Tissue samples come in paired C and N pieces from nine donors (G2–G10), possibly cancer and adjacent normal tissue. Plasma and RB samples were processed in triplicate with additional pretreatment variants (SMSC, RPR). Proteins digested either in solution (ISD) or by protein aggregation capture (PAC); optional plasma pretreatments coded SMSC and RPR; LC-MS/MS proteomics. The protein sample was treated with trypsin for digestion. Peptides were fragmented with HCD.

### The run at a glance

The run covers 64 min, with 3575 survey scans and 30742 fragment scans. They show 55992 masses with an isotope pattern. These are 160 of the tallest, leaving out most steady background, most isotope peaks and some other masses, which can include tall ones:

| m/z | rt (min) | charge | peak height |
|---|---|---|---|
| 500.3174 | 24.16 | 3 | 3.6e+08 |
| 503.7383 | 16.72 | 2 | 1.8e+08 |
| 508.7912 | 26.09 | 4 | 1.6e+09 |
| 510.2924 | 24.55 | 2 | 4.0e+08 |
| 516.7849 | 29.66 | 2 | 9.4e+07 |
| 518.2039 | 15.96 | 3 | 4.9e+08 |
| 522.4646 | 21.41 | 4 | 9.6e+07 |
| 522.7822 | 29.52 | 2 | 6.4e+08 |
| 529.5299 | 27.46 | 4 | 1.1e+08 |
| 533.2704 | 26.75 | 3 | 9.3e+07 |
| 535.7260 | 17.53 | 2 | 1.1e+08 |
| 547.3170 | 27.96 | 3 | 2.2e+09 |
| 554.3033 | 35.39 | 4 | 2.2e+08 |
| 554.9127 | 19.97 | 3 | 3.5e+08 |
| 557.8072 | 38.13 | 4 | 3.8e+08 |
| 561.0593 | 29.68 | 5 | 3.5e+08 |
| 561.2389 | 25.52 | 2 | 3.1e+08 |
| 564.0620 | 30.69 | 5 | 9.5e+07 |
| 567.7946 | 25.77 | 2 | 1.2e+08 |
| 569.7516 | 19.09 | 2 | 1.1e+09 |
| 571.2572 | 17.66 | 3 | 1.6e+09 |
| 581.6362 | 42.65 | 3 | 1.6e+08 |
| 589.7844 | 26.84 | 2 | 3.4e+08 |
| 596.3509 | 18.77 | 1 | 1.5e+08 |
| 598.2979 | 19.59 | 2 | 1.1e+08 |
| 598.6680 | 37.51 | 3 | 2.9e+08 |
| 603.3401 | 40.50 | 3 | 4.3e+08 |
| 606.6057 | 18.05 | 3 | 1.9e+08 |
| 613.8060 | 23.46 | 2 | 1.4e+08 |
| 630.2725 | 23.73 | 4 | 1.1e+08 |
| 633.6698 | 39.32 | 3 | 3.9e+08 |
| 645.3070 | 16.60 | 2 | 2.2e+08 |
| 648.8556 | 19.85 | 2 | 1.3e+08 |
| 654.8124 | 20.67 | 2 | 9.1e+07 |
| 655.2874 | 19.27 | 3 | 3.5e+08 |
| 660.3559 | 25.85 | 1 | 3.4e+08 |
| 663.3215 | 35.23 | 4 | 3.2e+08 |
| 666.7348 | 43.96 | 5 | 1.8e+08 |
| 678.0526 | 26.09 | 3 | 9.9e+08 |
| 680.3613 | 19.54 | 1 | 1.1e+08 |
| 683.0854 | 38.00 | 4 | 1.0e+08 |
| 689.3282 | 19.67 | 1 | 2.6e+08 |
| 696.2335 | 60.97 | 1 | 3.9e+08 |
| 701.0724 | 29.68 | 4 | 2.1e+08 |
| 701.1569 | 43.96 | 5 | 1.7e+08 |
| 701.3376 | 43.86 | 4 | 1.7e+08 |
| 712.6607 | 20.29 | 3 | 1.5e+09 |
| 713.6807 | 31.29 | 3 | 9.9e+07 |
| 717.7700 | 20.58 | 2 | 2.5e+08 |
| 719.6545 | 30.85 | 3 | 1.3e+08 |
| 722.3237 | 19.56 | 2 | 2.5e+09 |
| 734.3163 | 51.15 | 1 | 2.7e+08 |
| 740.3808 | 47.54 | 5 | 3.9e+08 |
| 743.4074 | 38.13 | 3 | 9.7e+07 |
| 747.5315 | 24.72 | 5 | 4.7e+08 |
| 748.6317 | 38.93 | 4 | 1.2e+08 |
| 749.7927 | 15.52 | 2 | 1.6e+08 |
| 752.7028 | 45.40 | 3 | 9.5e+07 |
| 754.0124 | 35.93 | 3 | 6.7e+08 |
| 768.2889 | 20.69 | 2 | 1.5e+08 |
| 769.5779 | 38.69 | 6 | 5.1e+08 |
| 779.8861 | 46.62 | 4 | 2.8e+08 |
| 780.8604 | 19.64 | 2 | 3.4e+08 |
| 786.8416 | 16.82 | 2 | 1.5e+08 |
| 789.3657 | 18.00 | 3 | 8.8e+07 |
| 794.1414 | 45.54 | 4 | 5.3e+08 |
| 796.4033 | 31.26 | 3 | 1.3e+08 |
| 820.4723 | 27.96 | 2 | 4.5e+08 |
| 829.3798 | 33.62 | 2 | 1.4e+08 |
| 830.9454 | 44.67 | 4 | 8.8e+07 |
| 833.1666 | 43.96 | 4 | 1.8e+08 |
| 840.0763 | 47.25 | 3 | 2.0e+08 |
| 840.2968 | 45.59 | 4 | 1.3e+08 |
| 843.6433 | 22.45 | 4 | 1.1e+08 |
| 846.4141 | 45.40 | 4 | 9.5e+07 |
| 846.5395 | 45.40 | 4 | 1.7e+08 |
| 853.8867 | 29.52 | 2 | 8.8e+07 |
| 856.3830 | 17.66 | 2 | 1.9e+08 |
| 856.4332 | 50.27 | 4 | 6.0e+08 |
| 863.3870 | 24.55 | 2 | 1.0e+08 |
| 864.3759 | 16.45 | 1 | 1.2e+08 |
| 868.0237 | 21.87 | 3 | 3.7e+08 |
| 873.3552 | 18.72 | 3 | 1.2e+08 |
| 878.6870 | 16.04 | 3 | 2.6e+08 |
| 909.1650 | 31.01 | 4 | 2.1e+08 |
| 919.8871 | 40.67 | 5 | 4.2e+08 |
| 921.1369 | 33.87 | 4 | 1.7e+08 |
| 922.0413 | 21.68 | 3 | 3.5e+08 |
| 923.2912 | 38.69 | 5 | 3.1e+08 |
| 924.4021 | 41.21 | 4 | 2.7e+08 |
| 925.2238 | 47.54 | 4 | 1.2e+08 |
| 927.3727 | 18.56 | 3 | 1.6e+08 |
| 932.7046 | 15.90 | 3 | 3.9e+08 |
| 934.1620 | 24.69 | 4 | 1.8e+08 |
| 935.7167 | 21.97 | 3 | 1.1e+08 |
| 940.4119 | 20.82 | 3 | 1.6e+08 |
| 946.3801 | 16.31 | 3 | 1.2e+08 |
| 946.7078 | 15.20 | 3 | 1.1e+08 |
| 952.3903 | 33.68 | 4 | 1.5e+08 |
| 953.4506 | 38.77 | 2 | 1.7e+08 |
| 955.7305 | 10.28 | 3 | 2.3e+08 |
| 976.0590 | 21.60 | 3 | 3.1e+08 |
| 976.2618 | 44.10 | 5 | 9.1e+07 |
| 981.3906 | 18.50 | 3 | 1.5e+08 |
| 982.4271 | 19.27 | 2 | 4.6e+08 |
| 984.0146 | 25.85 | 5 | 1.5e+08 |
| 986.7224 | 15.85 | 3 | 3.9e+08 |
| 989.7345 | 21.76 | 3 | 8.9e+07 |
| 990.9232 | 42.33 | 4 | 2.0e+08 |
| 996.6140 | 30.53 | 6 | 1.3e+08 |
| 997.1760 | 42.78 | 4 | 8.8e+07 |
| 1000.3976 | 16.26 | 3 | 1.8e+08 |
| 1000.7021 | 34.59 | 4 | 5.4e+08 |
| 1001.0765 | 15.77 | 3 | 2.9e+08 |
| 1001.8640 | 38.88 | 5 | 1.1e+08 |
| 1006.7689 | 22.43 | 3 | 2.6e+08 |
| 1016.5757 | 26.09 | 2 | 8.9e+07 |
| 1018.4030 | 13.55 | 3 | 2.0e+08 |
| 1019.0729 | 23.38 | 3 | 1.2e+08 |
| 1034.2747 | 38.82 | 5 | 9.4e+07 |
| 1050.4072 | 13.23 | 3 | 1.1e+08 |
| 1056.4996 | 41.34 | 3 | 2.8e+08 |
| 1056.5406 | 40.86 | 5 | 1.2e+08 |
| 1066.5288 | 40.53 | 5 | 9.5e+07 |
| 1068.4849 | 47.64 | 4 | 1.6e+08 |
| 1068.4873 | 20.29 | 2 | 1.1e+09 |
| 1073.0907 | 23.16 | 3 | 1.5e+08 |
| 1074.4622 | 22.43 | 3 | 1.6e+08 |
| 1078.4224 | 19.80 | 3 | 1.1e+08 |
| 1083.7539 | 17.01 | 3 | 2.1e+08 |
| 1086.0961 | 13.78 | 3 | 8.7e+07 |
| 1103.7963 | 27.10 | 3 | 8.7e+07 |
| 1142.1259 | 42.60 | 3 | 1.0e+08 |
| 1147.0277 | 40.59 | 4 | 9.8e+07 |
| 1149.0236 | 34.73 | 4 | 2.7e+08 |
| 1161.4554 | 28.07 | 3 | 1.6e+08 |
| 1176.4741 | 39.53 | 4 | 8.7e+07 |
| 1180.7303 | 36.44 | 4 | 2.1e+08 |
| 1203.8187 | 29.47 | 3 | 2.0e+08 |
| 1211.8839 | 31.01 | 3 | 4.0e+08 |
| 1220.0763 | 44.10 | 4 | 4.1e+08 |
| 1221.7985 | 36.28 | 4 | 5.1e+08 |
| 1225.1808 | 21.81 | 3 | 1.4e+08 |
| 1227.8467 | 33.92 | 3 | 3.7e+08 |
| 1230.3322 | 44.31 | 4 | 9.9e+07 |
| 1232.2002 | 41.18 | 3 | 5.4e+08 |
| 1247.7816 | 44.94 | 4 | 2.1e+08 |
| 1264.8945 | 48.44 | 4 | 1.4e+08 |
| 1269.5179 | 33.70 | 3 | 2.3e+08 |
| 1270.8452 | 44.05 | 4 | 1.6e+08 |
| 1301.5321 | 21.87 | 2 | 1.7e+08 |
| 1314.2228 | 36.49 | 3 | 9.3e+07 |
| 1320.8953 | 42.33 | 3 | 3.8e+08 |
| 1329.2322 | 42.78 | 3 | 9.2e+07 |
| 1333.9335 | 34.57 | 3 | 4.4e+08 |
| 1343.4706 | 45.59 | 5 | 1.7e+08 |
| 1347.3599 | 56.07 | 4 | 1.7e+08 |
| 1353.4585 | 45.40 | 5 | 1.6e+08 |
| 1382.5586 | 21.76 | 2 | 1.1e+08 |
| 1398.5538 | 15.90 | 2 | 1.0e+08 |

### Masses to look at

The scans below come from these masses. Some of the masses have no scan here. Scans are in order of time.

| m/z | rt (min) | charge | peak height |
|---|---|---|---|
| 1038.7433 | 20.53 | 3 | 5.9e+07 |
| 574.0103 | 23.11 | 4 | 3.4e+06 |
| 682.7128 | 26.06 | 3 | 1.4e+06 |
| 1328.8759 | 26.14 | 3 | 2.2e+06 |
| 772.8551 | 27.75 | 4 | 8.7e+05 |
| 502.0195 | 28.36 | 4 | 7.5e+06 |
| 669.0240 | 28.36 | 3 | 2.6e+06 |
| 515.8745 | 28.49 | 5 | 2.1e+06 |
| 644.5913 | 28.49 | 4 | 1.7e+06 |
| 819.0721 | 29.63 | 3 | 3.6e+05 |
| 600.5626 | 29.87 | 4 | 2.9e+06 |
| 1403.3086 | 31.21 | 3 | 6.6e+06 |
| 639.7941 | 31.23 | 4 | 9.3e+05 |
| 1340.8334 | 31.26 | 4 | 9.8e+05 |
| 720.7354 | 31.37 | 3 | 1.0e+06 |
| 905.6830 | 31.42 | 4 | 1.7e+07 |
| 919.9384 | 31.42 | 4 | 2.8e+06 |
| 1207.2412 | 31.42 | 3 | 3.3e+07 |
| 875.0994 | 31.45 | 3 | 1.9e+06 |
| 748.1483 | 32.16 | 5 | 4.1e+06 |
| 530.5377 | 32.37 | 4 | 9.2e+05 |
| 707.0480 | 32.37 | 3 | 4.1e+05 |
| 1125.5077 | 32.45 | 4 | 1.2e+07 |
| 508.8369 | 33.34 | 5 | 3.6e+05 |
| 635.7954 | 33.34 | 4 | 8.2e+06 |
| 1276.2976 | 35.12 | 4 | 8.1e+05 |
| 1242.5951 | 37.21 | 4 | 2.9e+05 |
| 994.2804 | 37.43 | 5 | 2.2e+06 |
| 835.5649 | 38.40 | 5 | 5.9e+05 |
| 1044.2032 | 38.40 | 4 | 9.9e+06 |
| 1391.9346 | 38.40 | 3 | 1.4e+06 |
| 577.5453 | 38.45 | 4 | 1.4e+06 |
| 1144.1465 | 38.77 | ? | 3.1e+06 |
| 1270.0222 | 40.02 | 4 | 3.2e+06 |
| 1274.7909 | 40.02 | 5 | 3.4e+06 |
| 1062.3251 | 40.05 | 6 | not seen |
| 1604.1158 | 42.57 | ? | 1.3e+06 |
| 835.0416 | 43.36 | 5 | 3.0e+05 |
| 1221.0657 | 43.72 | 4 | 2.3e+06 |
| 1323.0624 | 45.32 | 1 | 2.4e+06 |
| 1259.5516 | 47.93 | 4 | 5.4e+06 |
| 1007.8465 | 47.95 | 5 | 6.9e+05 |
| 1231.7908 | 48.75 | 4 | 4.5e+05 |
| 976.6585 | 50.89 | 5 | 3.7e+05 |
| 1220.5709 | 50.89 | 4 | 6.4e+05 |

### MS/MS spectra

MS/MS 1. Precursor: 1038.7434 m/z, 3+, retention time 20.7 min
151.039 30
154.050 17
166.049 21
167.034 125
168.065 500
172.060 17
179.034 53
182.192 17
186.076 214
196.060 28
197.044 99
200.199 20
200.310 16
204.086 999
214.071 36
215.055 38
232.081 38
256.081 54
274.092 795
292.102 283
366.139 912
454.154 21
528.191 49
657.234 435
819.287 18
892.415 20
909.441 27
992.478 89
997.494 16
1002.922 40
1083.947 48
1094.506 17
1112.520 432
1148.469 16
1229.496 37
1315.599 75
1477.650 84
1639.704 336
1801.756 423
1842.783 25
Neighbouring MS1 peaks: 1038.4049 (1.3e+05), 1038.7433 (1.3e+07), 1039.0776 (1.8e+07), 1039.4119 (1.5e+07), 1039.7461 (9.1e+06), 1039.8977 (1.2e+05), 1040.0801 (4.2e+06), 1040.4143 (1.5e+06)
Proposed peptides: no reliable match

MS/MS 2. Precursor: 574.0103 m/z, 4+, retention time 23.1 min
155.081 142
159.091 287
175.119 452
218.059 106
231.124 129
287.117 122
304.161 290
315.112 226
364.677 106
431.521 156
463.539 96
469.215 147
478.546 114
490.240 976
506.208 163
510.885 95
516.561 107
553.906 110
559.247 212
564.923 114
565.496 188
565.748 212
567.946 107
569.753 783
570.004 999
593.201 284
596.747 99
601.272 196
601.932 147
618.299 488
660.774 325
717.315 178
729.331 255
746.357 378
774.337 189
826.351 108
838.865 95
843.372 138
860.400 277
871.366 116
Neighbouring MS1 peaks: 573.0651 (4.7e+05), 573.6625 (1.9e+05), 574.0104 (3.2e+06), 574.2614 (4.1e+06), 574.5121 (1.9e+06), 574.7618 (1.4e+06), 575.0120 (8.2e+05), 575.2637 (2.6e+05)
Proposed peptides:
- PGC[Carbamidomethyl]YDNGKHYQINQQWER (very strong)
Assigned peaks: b2 155.08, immonium W 159.09, y1 175.12, GC[Carbamidomethyl] internal 218.06, a3 287.12, y2 304.16, b3 315.11, y5-H2O^2 364.68, b12^3 478.55, y3 490.24, b9-H2O^2 506.21, b13^3 516.56, b14^3 559.25, precursor-NH3^4 569.75, precursor-NH3^4 13C 570.00, b5 593.20, b10^2 596.75, y4-NH3 601.27, b15^3 601.93, y4 618.30, b11^2 660.77, b12^2 717.32, y5-NH3 729.33, y5 746.36, b13^2 774.34, y6-NH3 843.37, y6 860.40

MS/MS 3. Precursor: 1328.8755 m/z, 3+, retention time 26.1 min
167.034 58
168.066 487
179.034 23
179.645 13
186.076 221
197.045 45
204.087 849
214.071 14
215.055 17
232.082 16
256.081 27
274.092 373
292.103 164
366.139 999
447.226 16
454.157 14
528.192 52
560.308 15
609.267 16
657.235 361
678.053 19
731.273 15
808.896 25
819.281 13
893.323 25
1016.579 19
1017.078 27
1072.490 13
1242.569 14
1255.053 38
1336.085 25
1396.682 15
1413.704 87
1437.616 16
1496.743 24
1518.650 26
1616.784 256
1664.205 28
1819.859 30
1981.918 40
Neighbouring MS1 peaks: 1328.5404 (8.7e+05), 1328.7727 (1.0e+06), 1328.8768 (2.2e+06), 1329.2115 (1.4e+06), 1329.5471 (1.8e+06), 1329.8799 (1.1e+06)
Proposed peptides: unidentified

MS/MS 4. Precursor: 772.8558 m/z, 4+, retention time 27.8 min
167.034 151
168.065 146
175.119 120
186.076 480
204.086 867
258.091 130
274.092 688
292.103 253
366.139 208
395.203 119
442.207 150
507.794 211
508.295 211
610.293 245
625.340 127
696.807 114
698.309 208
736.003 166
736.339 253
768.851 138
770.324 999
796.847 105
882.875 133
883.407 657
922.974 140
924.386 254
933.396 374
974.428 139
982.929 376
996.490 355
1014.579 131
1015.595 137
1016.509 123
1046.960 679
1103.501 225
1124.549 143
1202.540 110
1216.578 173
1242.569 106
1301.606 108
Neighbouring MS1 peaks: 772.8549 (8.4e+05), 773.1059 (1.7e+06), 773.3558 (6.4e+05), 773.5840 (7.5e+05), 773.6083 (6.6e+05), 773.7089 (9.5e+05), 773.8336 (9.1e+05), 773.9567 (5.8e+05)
Proposed peptides:
- VENGHSESSGQTHLEGDTVQIIC[Carbamidomethyl]NTGYR (strong)
Assigned peaks: y1 175.12, y3 395.20, y7^2 442.21, y5 610.29, b20^3 698.31, b21^3 736.00, b21^3 13C 736.34, y6 770.32, b15^2 796.85, b17^2 882.88, y7 883.41, b18-H2O^2 924.39, b18^2 933.40, b19^2 982.93, y8 996.49, b20^2 1046.96, b21^2 1103.50, y9 1124.55

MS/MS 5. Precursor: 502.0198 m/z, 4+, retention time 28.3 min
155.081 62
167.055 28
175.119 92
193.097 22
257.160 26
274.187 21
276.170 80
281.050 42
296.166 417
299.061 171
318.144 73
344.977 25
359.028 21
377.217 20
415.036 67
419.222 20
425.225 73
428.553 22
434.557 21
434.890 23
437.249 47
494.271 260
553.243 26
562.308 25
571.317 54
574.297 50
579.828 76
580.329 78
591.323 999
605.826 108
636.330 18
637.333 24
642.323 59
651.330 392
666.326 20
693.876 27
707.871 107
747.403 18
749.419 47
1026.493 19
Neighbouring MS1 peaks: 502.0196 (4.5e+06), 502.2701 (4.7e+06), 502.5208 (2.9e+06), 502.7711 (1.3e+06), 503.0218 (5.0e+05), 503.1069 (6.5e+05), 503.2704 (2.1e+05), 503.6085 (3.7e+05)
Proposed peptides:
- FKTGTTLKYTC[Carbamidomethyl]LPGYVR (very strong)
Assigned peaks: PG internal 155.08, y1 175.12, y2-NH3 257.16, y2 274.19, b2 276.17, y5^2 296.17, PGY internal 318.14, b3 377.22, b11^3 434.56, b11^3 13C 434.89, y3 437.25, y4 494.27, KYTC[Carbamidomethyl] internal 553.24, b10-H2O^2 562.31, b10^2 571.32, y5-NH3 574.30, y5 591.32, b6 636.33, b11-H2O^2 642.32, b11^2 651.33, b12^2 707.87, b7 749.42

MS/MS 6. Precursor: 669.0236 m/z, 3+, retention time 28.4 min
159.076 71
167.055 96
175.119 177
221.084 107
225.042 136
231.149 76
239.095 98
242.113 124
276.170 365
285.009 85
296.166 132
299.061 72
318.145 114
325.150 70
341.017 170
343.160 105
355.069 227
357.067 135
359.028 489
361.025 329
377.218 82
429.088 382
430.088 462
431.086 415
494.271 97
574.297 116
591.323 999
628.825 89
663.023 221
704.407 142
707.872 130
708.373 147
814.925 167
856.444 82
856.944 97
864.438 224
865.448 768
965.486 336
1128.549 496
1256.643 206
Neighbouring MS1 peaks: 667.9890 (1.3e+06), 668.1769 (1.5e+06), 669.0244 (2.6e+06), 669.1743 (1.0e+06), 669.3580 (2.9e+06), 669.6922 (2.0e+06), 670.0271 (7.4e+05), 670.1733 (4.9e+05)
Same neutral mass as scan 5, at another charge and at about the same time. Recurring here: that scan's b2, b3, b12^2, y1, y4, y5 and y5^2.
Proposed peptides:
- FKTGTTLKYTC[Carbamidomethyl]LPGYVR (very strong)
Assigned peaks: TG internal 159.08, y1 175.12, b2 276.17, y5^2 296.17, PGY internal 318.15, b3 377.22, y4 494.27, y5-NH3 574.30, y5 591.32, y10^2 628.83, precursor-H2O^3 663.02, y6 704.41, b12^2 707.87, b12^2 13C 708.37, y14^2 814.93, y15-H2O^2 856.44, y15-NH3^2 856.94, y7 864.44, y15^2 865.45, y8 965.49, y9 1128.55, y10 1256.64

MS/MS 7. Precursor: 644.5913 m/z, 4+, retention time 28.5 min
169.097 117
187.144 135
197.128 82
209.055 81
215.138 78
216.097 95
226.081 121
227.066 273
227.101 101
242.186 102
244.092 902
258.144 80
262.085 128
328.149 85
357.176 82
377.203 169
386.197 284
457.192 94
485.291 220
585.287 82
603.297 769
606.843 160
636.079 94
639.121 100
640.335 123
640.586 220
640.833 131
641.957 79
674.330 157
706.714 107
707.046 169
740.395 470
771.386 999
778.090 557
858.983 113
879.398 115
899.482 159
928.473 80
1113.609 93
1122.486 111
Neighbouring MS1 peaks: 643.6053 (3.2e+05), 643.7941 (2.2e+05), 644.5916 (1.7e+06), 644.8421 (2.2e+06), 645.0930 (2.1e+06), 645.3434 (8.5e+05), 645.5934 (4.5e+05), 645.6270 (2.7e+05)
Proposed peptides:
- DQLTC[Carbamidomethyl]NKFDLKVTIKPAPETEK (very strong)
Assigned peaks: PA internal 169.10, LT-CO internal 187.14, LT-H2O internal 197.13, LT internal 215.14, a2 216.10, b2-H2O 226.08, b2-NH3 227.07, PE internal 227.10, LK internal 242.19, b2 244.09, y2-H2O 258.14, TC[Carbamidomethyl] internal 262.09, PET internal 328.15, b3 357.18, y3 377.20, y7^2 386.20, PETE internal 457.19, y13^3 485.29, y5-H2O 585.29, y5 603.30, y11^2 606.84, precursor-NH3^4 640.34, precursor-NH3^4 13C 640.59, precursor-NH3^4 13C2 640.83, y6 674.33, y18^3 706.71, y18^3 13C 707.05, y19^3 740.40, y7 771.39, y20^3 778.09, y8 899.48, y10 1113.61, b9 1122.49

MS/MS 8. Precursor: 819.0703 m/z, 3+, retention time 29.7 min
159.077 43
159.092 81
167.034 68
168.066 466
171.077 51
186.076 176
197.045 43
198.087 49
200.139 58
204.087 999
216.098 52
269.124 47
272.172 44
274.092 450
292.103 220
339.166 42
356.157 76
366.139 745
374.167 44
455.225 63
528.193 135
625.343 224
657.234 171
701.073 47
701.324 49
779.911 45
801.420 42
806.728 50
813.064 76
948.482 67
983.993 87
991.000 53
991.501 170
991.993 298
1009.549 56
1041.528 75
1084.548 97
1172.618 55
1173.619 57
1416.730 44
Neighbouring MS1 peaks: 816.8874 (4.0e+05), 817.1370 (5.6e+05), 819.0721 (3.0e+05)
Proposed peptides:
- ASQSVSSSYLSWYQQKPGQAPR (strong)
Assigned peaks: b2 159.08, immonium W 159.09, b3-H2O 269.12, y2 272.17, b4-H2O 356.16, b4 374.17, b5-H2O 455.23, y6 625.34, y13^2 779.91, precursor-H2O^3 813.06, y16^2 948.48, y17^2 991.99, y9 1009.55, y18^2 1041.53, y10 1172.62, y10 13C 1173.62

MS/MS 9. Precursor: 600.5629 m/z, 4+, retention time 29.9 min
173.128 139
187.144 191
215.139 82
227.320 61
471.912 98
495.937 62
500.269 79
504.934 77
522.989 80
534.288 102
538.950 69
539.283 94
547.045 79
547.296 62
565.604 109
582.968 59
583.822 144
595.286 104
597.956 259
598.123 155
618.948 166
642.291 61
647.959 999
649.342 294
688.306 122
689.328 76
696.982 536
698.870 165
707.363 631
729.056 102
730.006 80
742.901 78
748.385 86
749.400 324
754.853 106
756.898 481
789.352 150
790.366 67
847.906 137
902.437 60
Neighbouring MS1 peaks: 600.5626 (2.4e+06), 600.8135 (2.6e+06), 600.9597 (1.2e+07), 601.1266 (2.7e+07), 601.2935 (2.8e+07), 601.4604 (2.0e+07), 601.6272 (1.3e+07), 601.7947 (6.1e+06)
Proposed peptides:
- MRPSTDTITVMVENSHGLRVR (strong)
Assigned peaks: y9^2 534.29, y10^2 583.82, y11^2 649.34, b6 688.31, y12^2 698.87, y13^2 749.40, b7 789.35, b8 902.44

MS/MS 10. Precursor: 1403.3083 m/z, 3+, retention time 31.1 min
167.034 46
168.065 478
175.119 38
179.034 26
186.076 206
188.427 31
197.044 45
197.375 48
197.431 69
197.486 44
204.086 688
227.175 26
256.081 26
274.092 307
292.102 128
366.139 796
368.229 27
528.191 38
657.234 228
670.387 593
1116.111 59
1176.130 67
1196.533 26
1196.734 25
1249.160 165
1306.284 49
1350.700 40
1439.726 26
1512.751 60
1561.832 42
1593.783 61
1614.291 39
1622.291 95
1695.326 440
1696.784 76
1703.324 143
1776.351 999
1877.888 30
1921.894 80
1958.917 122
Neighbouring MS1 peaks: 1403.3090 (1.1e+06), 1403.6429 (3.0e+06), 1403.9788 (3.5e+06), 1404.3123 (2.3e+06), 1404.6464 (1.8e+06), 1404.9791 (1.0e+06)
Proposed peptides: no reliable match

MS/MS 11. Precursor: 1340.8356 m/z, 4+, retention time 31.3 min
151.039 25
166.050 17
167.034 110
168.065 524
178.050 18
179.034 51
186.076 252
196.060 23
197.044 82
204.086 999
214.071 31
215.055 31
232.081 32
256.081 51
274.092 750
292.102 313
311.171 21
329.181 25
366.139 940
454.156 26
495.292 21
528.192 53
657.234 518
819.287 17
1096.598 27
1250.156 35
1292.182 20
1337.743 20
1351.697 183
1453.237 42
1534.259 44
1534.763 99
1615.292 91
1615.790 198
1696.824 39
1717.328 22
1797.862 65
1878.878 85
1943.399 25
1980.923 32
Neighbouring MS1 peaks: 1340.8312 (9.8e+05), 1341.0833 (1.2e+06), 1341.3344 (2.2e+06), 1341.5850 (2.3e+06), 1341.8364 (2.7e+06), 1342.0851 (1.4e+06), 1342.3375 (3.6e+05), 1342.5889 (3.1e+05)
Proposed peptides: unidentified

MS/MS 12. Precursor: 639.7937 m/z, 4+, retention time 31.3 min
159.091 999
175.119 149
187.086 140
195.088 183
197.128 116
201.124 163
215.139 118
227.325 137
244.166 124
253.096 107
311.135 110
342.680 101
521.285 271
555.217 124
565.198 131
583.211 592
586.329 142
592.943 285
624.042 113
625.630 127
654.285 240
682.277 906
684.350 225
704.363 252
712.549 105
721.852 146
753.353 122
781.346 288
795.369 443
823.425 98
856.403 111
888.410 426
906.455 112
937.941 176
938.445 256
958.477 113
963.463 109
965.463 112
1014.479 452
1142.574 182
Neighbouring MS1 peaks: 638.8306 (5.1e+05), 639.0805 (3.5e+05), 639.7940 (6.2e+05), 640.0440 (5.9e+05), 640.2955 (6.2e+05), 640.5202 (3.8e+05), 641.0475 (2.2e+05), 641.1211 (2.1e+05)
Proposed peptides:
- HGTDDGVVWM[Oxidation]NWKGSWYSMRK (very strong)
Assigned peaks: immonium W 159.09, b2 195.09, y5^2 342.68, y4 521.29, a6 555.22, b6-H2O 565.20, b6 583.21, y14^3 625.63, a7 654.29, b7 682.28, y5 684.35, y11^2 721.85, a8 753.35, b8 781.35, y12^2 795.37, y13^2 888.41, y14^2 937.94, y14^2 13C 938.45, y8 1014.48, y9 1142.57

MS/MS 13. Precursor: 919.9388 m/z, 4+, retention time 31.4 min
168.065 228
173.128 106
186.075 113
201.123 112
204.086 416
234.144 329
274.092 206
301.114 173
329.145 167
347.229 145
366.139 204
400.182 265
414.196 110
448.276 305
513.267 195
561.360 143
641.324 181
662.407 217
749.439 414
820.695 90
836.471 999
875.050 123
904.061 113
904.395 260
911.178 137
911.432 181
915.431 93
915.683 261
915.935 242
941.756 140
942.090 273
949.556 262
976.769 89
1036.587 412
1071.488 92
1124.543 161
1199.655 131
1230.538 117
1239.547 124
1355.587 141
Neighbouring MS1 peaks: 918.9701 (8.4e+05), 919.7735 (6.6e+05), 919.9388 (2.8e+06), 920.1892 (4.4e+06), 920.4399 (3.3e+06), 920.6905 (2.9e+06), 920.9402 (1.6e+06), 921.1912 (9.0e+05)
Proposed peptides:
- VDNALQSGNSQESVTEQDSK[Carbamidomethyl]DSTYSLSSTLTLSK (very weak)
- VDNALQSGNSQESVTE[Carbamidomethyl]QDSKDSTYSLSSTLTLSK (very weak)
- VDNALQSGNSQESVTEQDSKD[Carbamidomethyl]STYSLSSTLTLSK (very weak)
The doubt is over which residue is modified.
Assigned peaks, assuming the first: VT-CO internal 173.13, VT internal 201.12, y2 234.14, DNA internal 301.11, b3 329.15, y3 347.23, b4 400.18, DNAL internal 414.20, y4 448.28, b5 513.27, y5 561.36, b6 641.32, y6 662.41, y7 749.44, y8 836.47, precursor-H2O^4 915.43, precursor-NH3^4 915.68, precursor-NH3^4 13C 915.94, y9 949.56, y10 1036.59, y20^2 1124.54, y11 1199.66, b23-H2O^2 1230.54, b23^2 1239.55, b25-H2O^2 1355.59

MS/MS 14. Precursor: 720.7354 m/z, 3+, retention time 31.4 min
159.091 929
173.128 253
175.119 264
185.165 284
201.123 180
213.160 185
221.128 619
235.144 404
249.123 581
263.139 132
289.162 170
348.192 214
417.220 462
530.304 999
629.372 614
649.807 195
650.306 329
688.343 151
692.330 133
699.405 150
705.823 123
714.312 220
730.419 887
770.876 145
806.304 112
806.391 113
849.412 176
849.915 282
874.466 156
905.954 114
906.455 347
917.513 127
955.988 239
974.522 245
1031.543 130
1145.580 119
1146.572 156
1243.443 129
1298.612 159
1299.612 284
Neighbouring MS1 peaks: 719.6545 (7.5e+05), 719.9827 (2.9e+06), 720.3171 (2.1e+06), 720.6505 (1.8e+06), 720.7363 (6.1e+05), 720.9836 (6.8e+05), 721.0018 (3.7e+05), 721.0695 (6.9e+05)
Proposed peptides:
- LVTVSSASTKGPSVFPLAPSSK (weak)
Assigned peaks: a2 185.17, b2 213.16, y7 699.41, y18^2 874.47, y20^2 974.52

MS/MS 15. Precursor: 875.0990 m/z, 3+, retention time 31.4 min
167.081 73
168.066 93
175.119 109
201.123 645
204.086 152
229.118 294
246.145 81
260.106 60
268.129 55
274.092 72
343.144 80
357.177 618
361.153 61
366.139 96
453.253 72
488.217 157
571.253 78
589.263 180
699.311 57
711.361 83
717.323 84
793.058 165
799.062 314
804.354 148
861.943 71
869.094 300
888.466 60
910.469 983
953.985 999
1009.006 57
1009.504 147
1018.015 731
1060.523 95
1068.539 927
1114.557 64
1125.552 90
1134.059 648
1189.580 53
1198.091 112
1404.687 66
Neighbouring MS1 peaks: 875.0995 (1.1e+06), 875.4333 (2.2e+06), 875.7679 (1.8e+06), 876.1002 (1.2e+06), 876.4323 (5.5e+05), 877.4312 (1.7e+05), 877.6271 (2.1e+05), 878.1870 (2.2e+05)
Proposed peptides:
- DIQMTQSPSTLSASVGDRVTITC[Carbamidomethyl]R (strong)
Assigned peaks: y1 175.12, a2 201.12, b2 229.12, QM internal 260.11, QMT-H2O internal 343.14, b3 357.18, QMT internal 361.15, y7^2 453.25, b4 488.22, b5-H2O 571.25, b5 589.26, b6-H2O 699.31, y13^2 711.36, b6 717.32, y22^3 799.06, b7 804.35, y16^2 861.94, precursor-H2O^3 869.09, y7-NH3 888.47, y17^2 910.47, y18^2 953.99, y19-H2O^2 1009.01, y19-NH3^2 1009.50, y19^2 1018.02, y9-NH3 1060.52, y20^2 1068.54, y21-NH3^2 1125.55, y21^2 1134.06, y22-NH3^2 1189.58, y22^2 1198.09, y13-NH3 1404.69

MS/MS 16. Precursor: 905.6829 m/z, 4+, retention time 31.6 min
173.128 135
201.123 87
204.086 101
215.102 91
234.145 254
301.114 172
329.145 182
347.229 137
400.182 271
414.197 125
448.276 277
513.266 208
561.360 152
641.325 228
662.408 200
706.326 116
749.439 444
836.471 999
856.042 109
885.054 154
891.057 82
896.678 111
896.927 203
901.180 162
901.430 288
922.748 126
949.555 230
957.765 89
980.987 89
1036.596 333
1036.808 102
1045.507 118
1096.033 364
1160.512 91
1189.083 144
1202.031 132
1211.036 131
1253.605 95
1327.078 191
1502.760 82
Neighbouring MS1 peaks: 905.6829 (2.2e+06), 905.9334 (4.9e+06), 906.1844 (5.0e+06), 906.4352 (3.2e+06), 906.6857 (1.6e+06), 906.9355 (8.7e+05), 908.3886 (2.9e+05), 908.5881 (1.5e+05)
Proposed peptides:
- VDNALQSGNSQESVTEQDSKDSTYSLSSTLTLSK (very strong)
Assigned peaks: VT-CO internal 173.13, VT internal 201.12, b2 215.10, y2 234.15, DNA internal 301.11, b3 329.15, y3 347.23, b4 400.18, DNAL internal 414.20, y4 448.28, b5 513.27, y5 561.36, b6 641.33, y6 662.41, y7 749.44, y8 836.47, precursor-H2O^4 901.18, precursor-NH3^4 901.43, y9 949.56, y18^2 980.99, y10 1036.60, y19^2 1045.51, y20^2 1096.03, b22^2 1160.51, y22^2 1189.08, b23-H2O^2 1202.03, b23^2 1211.04, y23^2 1253.61, b25-H2O^2 1327.08, y14 1502.76

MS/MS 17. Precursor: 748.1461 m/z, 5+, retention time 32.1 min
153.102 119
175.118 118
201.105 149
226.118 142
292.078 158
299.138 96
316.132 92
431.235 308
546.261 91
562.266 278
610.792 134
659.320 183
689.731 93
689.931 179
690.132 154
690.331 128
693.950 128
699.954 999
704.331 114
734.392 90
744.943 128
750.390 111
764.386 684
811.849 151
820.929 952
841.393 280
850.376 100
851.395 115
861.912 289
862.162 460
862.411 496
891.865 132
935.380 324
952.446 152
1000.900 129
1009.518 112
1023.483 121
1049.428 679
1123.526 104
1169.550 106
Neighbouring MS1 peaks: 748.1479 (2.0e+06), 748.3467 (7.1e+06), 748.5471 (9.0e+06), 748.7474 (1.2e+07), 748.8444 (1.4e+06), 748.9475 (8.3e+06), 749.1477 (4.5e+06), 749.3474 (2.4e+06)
Proposed peptides:
- DHSHGPPLPQGPPPLLPMSC[Carbamidomethyl]SSC[Carbamidomethyl]QHATFGTNGAQR (strong)
Assigned peaks: y1 175.12, b6^2 316.13, y4 431.24, b11^2 562.27, b12^2 610.79, b13^2 659.32, b15^2 764.39, b16^2 820.93, b8 841.39, b11 1123.53

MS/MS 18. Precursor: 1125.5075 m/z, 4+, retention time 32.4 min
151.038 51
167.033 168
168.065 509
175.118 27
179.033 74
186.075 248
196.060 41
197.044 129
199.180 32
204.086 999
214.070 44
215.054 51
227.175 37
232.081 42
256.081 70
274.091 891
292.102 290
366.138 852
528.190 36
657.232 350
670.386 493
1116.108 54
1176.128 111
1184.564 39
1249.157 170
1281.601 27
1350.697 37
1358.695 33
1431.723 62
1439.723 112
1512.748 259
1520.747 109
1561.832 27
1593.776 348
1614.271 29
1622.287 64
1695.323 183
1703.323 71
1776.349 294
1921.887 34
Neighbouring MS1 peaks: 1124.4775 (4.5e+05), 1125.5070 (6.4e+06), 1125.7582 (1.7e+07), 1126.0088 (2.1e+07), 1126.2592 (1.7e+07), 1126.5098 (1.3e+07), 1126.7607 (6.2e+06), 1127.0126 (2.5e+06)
Proposed peptides: no reliable match

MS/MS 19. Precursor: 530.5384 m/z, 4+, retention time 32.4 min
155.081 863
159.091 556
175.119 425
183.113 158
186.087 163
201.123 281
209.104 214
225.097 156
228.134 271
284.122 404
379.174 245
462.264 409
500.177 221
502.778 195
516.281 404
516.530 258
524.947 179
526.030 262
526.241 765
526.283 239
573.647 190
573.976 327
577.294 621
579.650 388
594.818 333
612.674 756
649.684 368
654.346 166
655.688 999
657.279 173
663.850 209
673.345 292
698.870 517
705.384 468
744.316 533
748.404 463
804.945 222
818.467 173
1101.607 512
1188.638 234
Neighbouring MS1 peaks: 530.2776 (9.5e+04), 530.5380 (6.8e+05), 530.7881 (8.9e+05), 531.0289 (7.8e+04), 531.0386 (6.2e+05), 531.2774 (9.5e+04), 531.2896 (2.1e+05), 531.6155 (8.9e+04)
Proposed peptides:
- GPEVQLVAHSPWLKDSLSR (very strong)
Assigned peaks: b2 155.08, immonium W 159.09, y1 175.12, SL-H2O internal 183.11, SL internal 201.12, AH internal 209.10, HS internal 225.10, VQ internal 228.13, b3 284.12, y4 462.26, y8^2 502.78, y18^4 516.28, y18^4 13C 516.53, precursor-H2O^4 526.03, precursor-NH3^4 526.28, y5 577.29, y15^3 579.65, y10^2 594.82, y16^3 612.67, y11-H2O^2 654.35, y17^3 655.69, y12^2 698.87, y6 705.38, y13^2 748.40, y14^2 804.95, y7 818.47, y9 1101.61, y10 1188.64

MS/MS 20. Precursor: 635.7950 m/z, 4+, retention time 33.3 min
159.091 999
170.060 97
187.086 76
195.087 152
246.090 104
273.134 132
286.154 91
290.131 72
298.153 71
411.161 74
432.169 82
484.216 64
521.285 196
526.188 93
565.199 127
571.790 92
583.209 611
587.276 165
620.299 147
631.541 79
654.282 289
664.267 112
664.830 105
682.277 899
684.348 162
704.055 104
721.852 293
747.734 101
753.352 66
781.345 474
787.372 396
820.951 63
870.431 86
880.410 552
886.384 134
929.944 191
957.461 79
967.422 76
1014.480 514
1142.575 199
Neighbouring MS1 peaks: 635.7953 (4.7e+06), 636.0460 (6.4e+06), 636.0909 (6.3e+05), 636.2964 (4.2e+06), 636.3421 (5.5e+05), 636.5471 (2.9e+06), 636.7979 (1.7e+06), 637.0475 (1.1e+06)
Against scan 12, this peptide measures about 15.99 Da lighter. Shared peaks include scan 12's b6, b7, b8, y4, y5, y8, y9 and y11^2. Moved by the same mass, divided by the ion's charge: scan 12's y12^2 to 787.37, y13^2 to 880.41, y14^2 to 929.94, y14^3 to 620.30.
Proposed peptides:
- HGTDDGVVWMNWKGSWYSMRK (very strong)
Assigned peaks: immonium W 159.09, b2 195.09, MN internal 246.09, VW internal 286.15, b4 411.16, WMN internal 432.17, b9^2 484.22, y4 521.29, b5 526.19, b6-H2O 565.20, y9^2 571.79, b6 583.21, y13^3 587.28, y14^3 620.30, precursor-NH3^4 631.54, a7 654.28, b7-H2O 664.27, y10^2 664.83, b7 682.28, y5 684.35, y11^2 721.85, a8 753.35, b8 781.35, y12^2 787.37, y6 870.43, y13^2 880.41, y14^2 929.94, y7 957.46, b9 967.42, y8 1014.48, y9 1142.58

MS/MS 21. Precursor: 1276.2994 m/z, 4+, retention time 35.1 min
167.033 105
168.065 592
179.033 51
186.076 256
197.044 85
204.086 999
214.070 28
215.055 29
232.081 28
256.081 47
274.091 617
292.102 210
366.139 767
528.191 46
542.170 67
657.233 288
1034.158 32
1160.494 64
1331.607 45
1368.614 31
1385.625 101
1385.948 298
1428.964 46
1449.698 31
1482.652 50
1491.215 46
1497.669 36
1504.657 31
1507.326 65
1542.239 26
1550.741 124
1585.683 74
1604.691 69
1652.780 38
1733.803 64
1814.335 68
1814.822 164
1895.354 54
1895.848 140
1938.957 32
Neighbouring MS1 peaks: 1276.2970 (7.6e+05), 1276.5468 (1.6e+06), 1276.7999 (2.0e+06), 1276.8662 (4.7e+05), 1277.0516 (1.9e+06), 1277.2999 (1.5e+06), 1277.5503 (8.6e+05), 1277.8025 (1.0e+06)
Proposed peptides: none found

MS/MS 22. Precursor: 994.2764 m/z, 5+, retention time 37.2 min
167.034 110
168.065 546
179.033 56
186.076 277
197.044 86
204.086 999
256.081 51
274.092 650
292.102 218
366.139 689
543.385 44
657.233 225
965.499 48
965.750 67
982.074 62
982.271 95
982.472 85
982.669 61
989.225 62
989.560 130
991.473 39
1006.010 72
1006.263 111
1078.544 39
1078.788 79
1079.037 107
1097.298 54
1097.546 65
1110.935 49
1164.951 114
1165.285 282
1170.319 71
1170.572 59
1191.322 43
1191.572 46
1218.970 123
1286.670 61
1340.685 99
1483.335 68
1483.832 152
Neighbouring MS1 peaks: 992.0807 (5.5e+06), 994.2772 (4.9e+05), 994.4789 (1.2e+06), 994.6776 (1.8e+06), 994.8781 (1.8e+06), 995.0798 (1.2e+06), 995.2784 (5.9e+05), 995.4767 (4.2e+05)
Proposed peptides: unknown

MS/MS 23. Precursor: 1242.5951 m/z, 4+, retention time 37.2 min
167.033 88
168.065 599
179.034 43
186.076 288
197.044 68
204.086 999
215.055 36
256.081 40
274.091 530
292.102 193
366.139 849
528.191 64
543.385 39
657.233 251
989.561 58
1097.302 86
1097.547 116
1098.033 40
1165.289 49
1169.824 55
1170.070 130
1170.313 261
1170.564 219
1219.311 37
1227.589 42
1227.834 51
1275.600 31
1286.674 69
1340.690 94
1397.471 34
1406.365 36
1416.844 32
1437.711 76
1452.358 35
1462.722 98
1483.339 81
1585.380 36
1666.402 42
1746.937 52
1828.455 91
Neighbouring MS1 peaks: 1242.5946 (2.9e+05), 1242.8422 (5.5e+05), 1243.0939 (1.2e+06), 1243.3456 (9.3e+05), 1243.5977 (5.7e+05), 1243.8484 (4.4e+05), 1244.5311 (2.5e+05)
Proposed peptides: none found

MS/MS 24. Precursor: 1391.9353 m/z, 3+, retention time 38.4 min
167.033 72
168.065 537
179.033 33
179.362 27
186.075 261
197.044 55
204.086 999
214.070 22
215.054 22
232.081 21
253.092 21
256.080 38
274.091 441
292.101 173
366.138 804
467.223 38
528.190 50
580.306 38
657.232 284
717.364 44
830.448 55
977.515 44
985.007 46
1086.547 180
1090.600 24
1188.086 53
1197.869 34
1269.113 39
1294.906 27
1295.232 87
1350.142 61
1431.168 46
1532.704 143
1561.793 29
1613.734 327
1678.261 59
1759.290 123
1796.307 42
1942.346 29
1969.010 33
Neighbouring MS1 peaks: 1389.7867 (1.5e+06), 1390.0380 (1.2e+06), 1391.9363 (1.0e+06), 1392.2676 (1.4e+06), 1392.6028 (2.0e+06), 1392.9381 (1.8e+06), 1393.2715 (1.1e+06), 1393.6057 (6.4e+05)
Proposed peptides:
- TIHDLHLFIENIDFN[Glycan:HexNAc4Hex5NeuAc2]K (strong)
Assigned peaks: HexNAc-2H2O 168.07, HexNAc-H2O 186.08, HexNAc 204.09, HD internal 253.09, NeuAc-H2O 274.09, NeuAc 292.10, HexHexNAc 366.14, b4 467.22, Hex2HexNAc 528.19, b5 580.31, HexHexNAcNeuAc 657.23, b6 717.36, b7 830.45, b8 977.52, Y0^2 985.01, Y1^2 1086.55, b9 1090.60, Y2^2 1188.09, Y3^2 1269.11, Y4^2 1350.14, Y5^2 1431.17, b13 1561.79, Y0 1969.01

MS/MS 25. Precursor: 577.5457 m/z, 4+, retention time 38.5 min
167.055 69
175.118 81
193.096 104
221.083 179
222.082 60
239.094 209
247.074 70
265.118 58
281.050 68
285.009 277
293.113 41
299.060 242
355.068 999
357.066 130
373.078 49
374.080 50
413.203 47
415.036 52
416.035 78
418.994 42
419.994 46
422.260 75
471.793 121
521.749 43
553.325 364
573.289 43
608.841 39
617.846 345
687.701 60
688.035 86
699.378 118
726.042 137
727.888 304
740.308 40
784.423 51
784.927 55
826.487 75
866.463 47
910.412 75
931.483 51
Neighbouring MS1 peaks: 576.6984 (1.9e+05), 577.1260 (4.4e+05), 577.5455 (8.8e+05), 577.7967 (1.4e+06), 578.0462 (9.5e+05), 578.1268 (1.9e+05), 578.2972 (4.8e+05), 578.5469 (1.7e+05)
Proposed peptides:
- MDAKMYLGYEYVTAIRNLR (very strong)
Assigned peaks: y1 175.12, b2 247.07, YE-CO internal 265.12, YE internal 293.11, y7^2 422.26, y8^2 471.79, y9^2 553.33, precursor-NH3^4 573.29, y10-H2O^2 608.84, y10^2 617.85, y17^3 687.70, y17^3 13C 688.04, y11^2 699.38, y18^3 726.04, y12^2 727.89, b6 740.31, y13^2 784.42, y13^2 13C 784.93, y7-NH3 826.49, b8 910.41, y15^2 931.48

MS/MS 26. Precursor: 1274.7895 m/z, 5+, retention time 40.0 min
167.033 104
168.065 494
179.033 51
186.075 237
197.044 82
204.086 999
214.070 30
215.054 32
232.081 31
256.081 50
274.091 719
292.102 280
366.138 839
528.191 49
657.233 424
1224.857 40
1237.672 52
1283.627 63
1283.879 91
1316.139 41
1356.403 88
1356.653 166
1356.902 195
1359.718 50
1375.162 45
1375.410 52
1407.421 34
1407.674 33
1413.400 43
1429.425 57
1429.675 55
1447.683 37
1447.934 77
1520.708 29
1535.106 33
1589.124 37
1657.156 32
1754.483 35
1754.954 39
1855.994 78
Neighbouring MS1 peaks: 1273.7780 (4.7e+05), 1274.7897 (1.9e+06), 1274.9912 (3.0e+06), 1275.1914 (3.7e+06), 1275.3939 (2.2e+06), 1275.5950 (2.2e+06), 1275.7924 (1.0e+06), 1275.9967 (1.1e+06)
Proposed peptides: not identified

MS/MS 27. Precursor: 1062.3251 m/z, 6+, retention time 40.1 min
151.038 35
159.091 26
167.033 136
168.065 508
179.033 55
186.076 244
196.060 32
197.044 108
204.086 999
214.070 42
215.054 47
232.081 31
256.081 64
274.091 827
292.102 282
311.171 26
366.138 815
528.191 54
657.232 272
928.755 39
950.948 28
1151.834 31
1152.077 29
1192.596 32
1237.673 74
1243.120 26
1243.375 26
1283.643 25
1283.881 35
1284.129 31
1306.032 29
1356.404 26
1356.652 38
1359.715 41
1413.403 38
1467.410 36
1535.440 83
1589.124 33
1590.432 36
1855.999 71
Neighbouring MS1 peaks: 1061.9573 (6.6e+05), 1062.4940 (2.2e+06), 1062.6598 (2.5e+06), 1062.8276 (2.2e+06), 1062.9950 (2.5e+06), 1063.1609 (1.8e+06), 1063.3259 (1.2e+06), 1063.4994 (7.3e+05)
Proposed peptides: not identified

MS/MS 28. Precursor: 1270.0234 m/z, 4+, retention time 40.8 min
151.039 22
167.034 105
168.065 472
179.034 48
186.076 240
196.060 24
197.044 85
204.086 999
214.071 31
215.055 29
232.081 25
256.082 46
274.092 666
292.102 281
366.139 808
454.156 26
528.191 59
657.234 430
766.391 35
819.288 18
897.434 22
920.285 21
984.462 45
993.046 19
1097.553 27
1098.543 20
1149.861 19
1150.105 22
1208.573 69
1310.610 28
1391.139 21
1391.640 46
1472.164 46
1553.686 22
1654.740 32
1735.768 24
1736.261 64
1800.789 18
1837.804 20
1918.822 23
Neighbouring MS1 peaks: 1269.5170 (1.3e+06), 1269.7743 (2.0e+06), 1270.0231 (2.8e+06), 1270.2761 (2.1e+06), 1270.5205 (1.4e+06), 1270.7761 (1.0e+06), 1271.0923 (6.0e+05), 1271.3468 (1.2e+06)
Proposed peptides:
- TLNQSSDELQLSMGNAMFVK with an N-glycan of about 2864 Da, composition not settled (strong)
Assigned peaks: HexNAc-2H2O 168.07, HexNAc-H2O 186.08, HexNAc 204.09, HexHexNAc 366.14, Hex2HexNAc 528.19, y7 766.39, y8 897.43, y9 984.46, y10 1097.55, y11-NH3 1208.57, Y3^2 1391.14, Y3^2 13C 1391.64, Y4^2 1472.16

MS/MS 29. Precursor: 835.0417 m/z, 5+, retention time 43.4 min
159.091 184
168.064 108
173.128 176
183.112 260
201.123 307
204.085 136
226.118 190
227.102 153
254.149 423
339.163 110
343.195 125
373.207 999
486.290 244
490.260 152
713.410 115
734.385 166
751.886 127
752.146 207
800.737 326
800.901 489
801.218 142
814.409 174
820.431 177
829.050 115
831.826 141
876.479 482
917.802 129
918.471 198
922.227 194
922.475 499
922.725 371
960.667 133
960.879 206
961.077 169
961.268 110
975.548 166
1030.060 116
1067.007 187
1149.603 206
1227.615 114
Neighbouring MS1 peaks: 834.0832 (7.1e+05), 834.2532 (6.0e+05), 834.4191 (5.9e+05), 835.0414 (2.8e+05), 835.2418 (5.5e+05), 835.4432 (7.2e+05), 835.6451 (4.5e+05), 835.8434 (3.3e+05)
Proposed peptides:
- VTAAPQSVC[Carbamidomethyl]ALRAVDQSVLLMKPDAELSASSVYNLLPEK (weak)
Assigned peaks: a2 173.13, b2-H2O 183.11, b2 201.12, PQ internal 226.12, PE internal 227.10, b3-H2O 254.15, b4 343.20, y3 373.21, y4 486.29, VYNL internal 490.26, y6 713.41, y7 876.48, b26^3 917.80, b18-H2O^2 918.47, y8 975.55, y10 1149.60

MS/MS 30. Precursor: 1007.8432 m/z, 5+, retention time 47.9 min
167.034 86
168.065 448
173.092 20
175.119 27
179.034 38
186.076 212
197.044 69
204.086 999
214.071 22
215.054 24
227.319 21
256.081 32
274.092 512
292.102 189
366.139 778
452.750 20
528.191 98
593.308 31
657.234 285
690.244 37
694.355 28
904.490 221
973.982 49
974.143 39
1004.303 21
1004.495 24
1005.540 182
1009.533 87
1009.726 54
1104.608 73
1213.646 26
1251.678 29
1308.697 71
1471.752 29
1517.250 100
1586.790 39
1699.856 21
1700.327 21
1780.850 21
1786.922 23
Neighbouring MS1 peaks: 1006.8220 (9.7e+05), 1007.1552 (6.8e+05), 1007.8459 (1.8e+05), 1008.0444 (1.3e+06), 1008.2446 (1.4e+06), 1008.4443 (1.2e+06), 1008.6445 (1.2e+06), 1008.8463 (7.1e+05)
Proposed peptides:
- AN[Glycan:HexNAc4Hex5NeuAc2]LSSQALQMSLDYGFVTPLTSMSIR (strong)
Assigned peaks: HexNAc-2H2O 168.07, y1 175.12, HexNAc-H2O 186.08, HexNAc 204.09, NeuAc-H2O 274.09, NeuAc 292.10, HexHexNAc 366.14, y8^2 452.75, Hex2HexNAc 528.19, y5 593.31, HexHexNAcNeuAc 657.23, y6 694.36, y8 904.49, y9 1005.54, y10 1104.61, y11 1251.68, y12 1308.70, y13 1471.75, Y1^2 1517.25, y14 1586.79, y15 1699.86, Y4^2 1780.85

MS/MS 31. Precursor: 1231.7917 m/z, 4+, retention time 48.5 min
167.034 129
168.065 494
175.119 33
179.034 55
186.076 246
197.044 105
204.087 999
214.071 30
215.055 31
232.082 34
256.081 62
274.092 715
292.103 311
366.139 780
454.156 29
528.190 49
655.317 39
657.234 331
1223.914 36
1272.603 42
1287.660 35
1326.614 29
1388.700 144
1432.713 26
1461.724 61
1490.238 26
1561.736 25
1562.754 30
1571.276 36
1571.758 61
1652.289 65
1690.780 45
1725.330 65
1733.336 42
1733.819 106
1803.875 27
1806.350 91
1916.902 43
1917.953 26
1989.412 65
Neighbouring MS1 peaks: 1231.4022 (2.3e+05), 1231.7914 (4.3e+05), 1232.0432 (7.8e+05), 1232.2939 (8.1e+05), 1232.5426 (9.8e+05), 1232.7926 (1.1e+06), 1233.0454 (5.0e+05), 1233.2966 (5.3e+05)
Proposed peptides:
- VTQN[Glycan:HexNAc4Hex5Fuc1NeuAc2]LTLIEESLTSEFIHDIDR (strong)
Assigned peaks: HexNAc-2H2O 168.07, y1 175.12, HexNAc-H2O 186.08, HexNAc 204.09, NeuAc-H2O 274.09, NeuAc 292.10, HexHexNAc 366.14, Hex2HexNAc 528.19, y5 655.32, HexHexNAcNeuAc 657.23, Y1^2 1388.70, y12 1432.71, Y1+Fuc^2 1461.72, Y2^2 1490.24, y13 1561.74, Y3^2 1571.28, Y4^2 1652.29, y14 1690.78, Y5^2 1733.34, y15 1803.88

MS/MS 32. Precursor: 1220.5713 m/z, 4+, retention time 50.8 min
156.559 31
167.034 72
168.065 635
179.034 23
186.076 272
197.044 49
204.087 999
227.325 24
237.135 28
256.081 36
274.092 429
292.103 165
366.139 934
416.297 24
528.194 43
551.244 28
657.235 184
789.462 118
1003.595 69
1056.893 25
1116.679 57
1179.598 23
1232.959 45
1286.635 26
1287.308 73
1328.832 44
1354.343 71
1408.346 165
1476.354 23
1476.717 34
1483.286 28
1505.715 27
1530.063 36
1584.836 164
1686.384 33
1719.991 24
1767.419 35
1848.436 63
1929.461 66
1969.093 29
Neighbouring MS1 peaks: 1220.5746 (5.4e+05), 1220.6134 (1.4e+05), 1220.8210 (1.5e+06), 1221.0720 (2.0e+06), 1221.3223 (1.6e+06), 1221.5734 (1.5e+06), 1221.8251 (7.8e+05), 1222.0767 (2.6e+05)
Proposed peptides:
- VHN[Glycan:HexNAc4Hex5NeuAc1]GSEILFSYFQDLVITLPFELRK (strong)
Assigned peaks: HexNAc-2H2O 168.07, HexNAc-H2O 186.08, HexNAc 204.09, b2 237.14, NeuAc-H2O 274.09, NeuAc 292.10, HexHexNAc 366.14, y3 416.30, Hex2HexNAc 528.19, HexHexNAcNeuAc 657.24, y6 789.46, y8 1003.60, Y1^3 1056.89, y9 1116.68, Y5^3 1286.64, y11 1328.83, Y0^2 1483.29, b13-NH3 1505.72, Y1^2 1584.84, Y2^2 1686.38, Y4^2 1848.44, Y5^2 1929.46, y16 1969.09

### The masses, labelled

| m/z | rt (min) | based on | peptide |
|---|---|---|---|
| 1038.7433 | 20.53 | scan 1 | unlabelled |
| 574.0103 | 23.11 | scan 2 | PGC[Carbamidomethyl]YDNGKHYQINQQWER |
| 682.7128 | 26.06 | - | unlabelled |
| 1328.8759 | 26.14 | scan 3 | unlabelled |
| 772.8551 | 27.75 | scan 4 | VENGHSESSGQTHLEGDTVQIIC[Carbamidomethyl]NTGYR |
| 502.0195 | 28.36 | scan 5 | FKTGTTLKYTC[Carbamidomethyl]LPGYVR |
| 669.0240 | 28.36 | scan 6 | FKTGTTLKYTC[Carbamidomethyl]LPGYVR |
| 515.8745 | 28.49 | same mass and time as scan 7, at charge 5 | DQLTC[Carbamidomethyl]NKFDLKVTIKPAPETEK |
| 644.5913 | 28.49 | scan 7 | DQLTC[Carbamidomethyl]NKFDLKVTIKPAPETEK |
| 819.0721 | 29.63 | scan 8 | ASQSVSSSYLSWYQQKPGQAPR |
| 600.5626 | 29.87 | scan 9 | MRPSTDTITVMVENSHGLRVR |
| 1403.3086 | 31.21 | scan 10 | unlabelled |
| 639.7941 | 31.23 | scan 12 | HGTDDGVVWM[Oxidation]NWKGSWYSMRK |
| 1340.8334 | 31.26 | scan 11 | unlabelled |
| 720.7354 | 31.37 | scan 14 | LVTVSSASTKGPSVFPLAPSSK (only a guess) |
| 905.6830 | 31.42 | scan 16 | VDNALQSGNSQESVTEQDSKDSTYSLSSTLTLSK |
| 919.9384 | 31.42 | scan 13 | VDNALQSGNSQESVTEQDSK[Carbamidomethyl]DSTYSLSSTLTLSK (only a guess) |
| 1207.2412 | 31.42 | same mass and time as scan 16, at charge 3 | VDNALQSGNSQESVTEQDSKDSTYSLSSTLTLSK |
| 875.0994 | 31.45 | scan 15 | DIQMTQSPSTLSASVGDRVTITC[Carbamidomethyl]R |
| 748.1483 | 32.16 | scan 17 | DHSHGPPLPQGPPPLLPMSC[Carbamidomethyl]SSC[Carbamidomethyl]QHATFGTNGAQR |
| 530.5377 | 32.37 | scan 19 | GPEVQLVAHSPWLKDSLSR |
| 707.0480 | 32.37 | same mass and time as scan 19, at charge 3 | GPEVQLVAHSPWLKDSLSR |
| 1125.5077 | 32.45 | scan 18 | unlabelled |
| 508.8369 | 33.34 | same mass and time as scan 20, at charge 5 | HGTDDGVVWMNWKGSWYSMRK |
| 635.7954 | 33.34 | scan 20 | HGTDDGVVWMNWKGSWYSMRK |
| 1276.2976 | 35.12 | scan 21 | unlabelled |
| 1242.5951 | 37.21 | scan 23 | unlabelled |
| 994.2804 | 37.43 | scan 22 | unlabelled |
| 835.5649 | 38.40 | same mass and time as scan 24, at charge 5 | TIHDLHLFIENIDFN[Glycan:HexNAc4Hex5NeuAc2]K |
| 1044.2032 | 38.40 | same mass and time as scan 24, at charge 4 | TIHDLHLFIENIDFN[Glycan:HexNAc4Hex5NeuAc2]K |
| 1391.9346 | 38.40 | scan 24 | TIHDLHLFIENIDFN[Glycan:HexNAc4Hex5NeuAc2]K |
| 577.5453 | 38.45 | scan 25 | MDAKMYLGYEYVTAIRNLR |
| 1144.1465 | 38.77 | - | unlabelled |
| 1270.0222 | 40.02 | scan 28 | TLNQSSDELQLSMGNAMFVK, glycosylated (about 2864 Da of glycan, composition uncertain) |
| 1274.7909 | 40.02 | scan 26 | unlabelled |
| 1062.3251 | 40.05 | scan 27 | unlabelled |
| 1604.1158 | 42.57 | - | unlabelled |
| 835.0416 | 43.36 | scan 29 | VTAAPQSVC[Carbamidomethyl]ALRAVDQSVLLMKPDAELSASSVYNLLPEK (uncertain) |
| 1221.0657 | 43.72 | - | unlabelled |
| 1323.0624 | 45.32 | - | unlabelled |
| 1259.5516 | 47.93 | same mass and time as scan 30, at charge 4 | AN[Glycan:HexNAc4Hex5NeuAc2]LSSQALQMSLDYGFVTPLTSMSIR |
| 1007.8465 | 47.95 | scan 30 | AN[Glycan:HexNAc4Hex5NeuAc2]LSSQALQMSLDYGFVTPLTSMSIR |
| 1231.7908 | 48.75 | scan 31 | VTQN[Glycan:HexNAc4Hex5Fuc1NeuAc2]LTLIEESLTSEFIHDIDR |
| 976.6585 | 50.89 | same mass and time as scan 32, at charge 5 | VHN[Glycan:HexNAc4Hex5NeuAc1]GSEILFSYFQDLVITLPFELRK |
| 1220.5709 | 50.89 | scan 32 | VHN[Glycan:HexNAc4Hex5NeuAc1]GSEILFSYFQDLVITLPFELRK |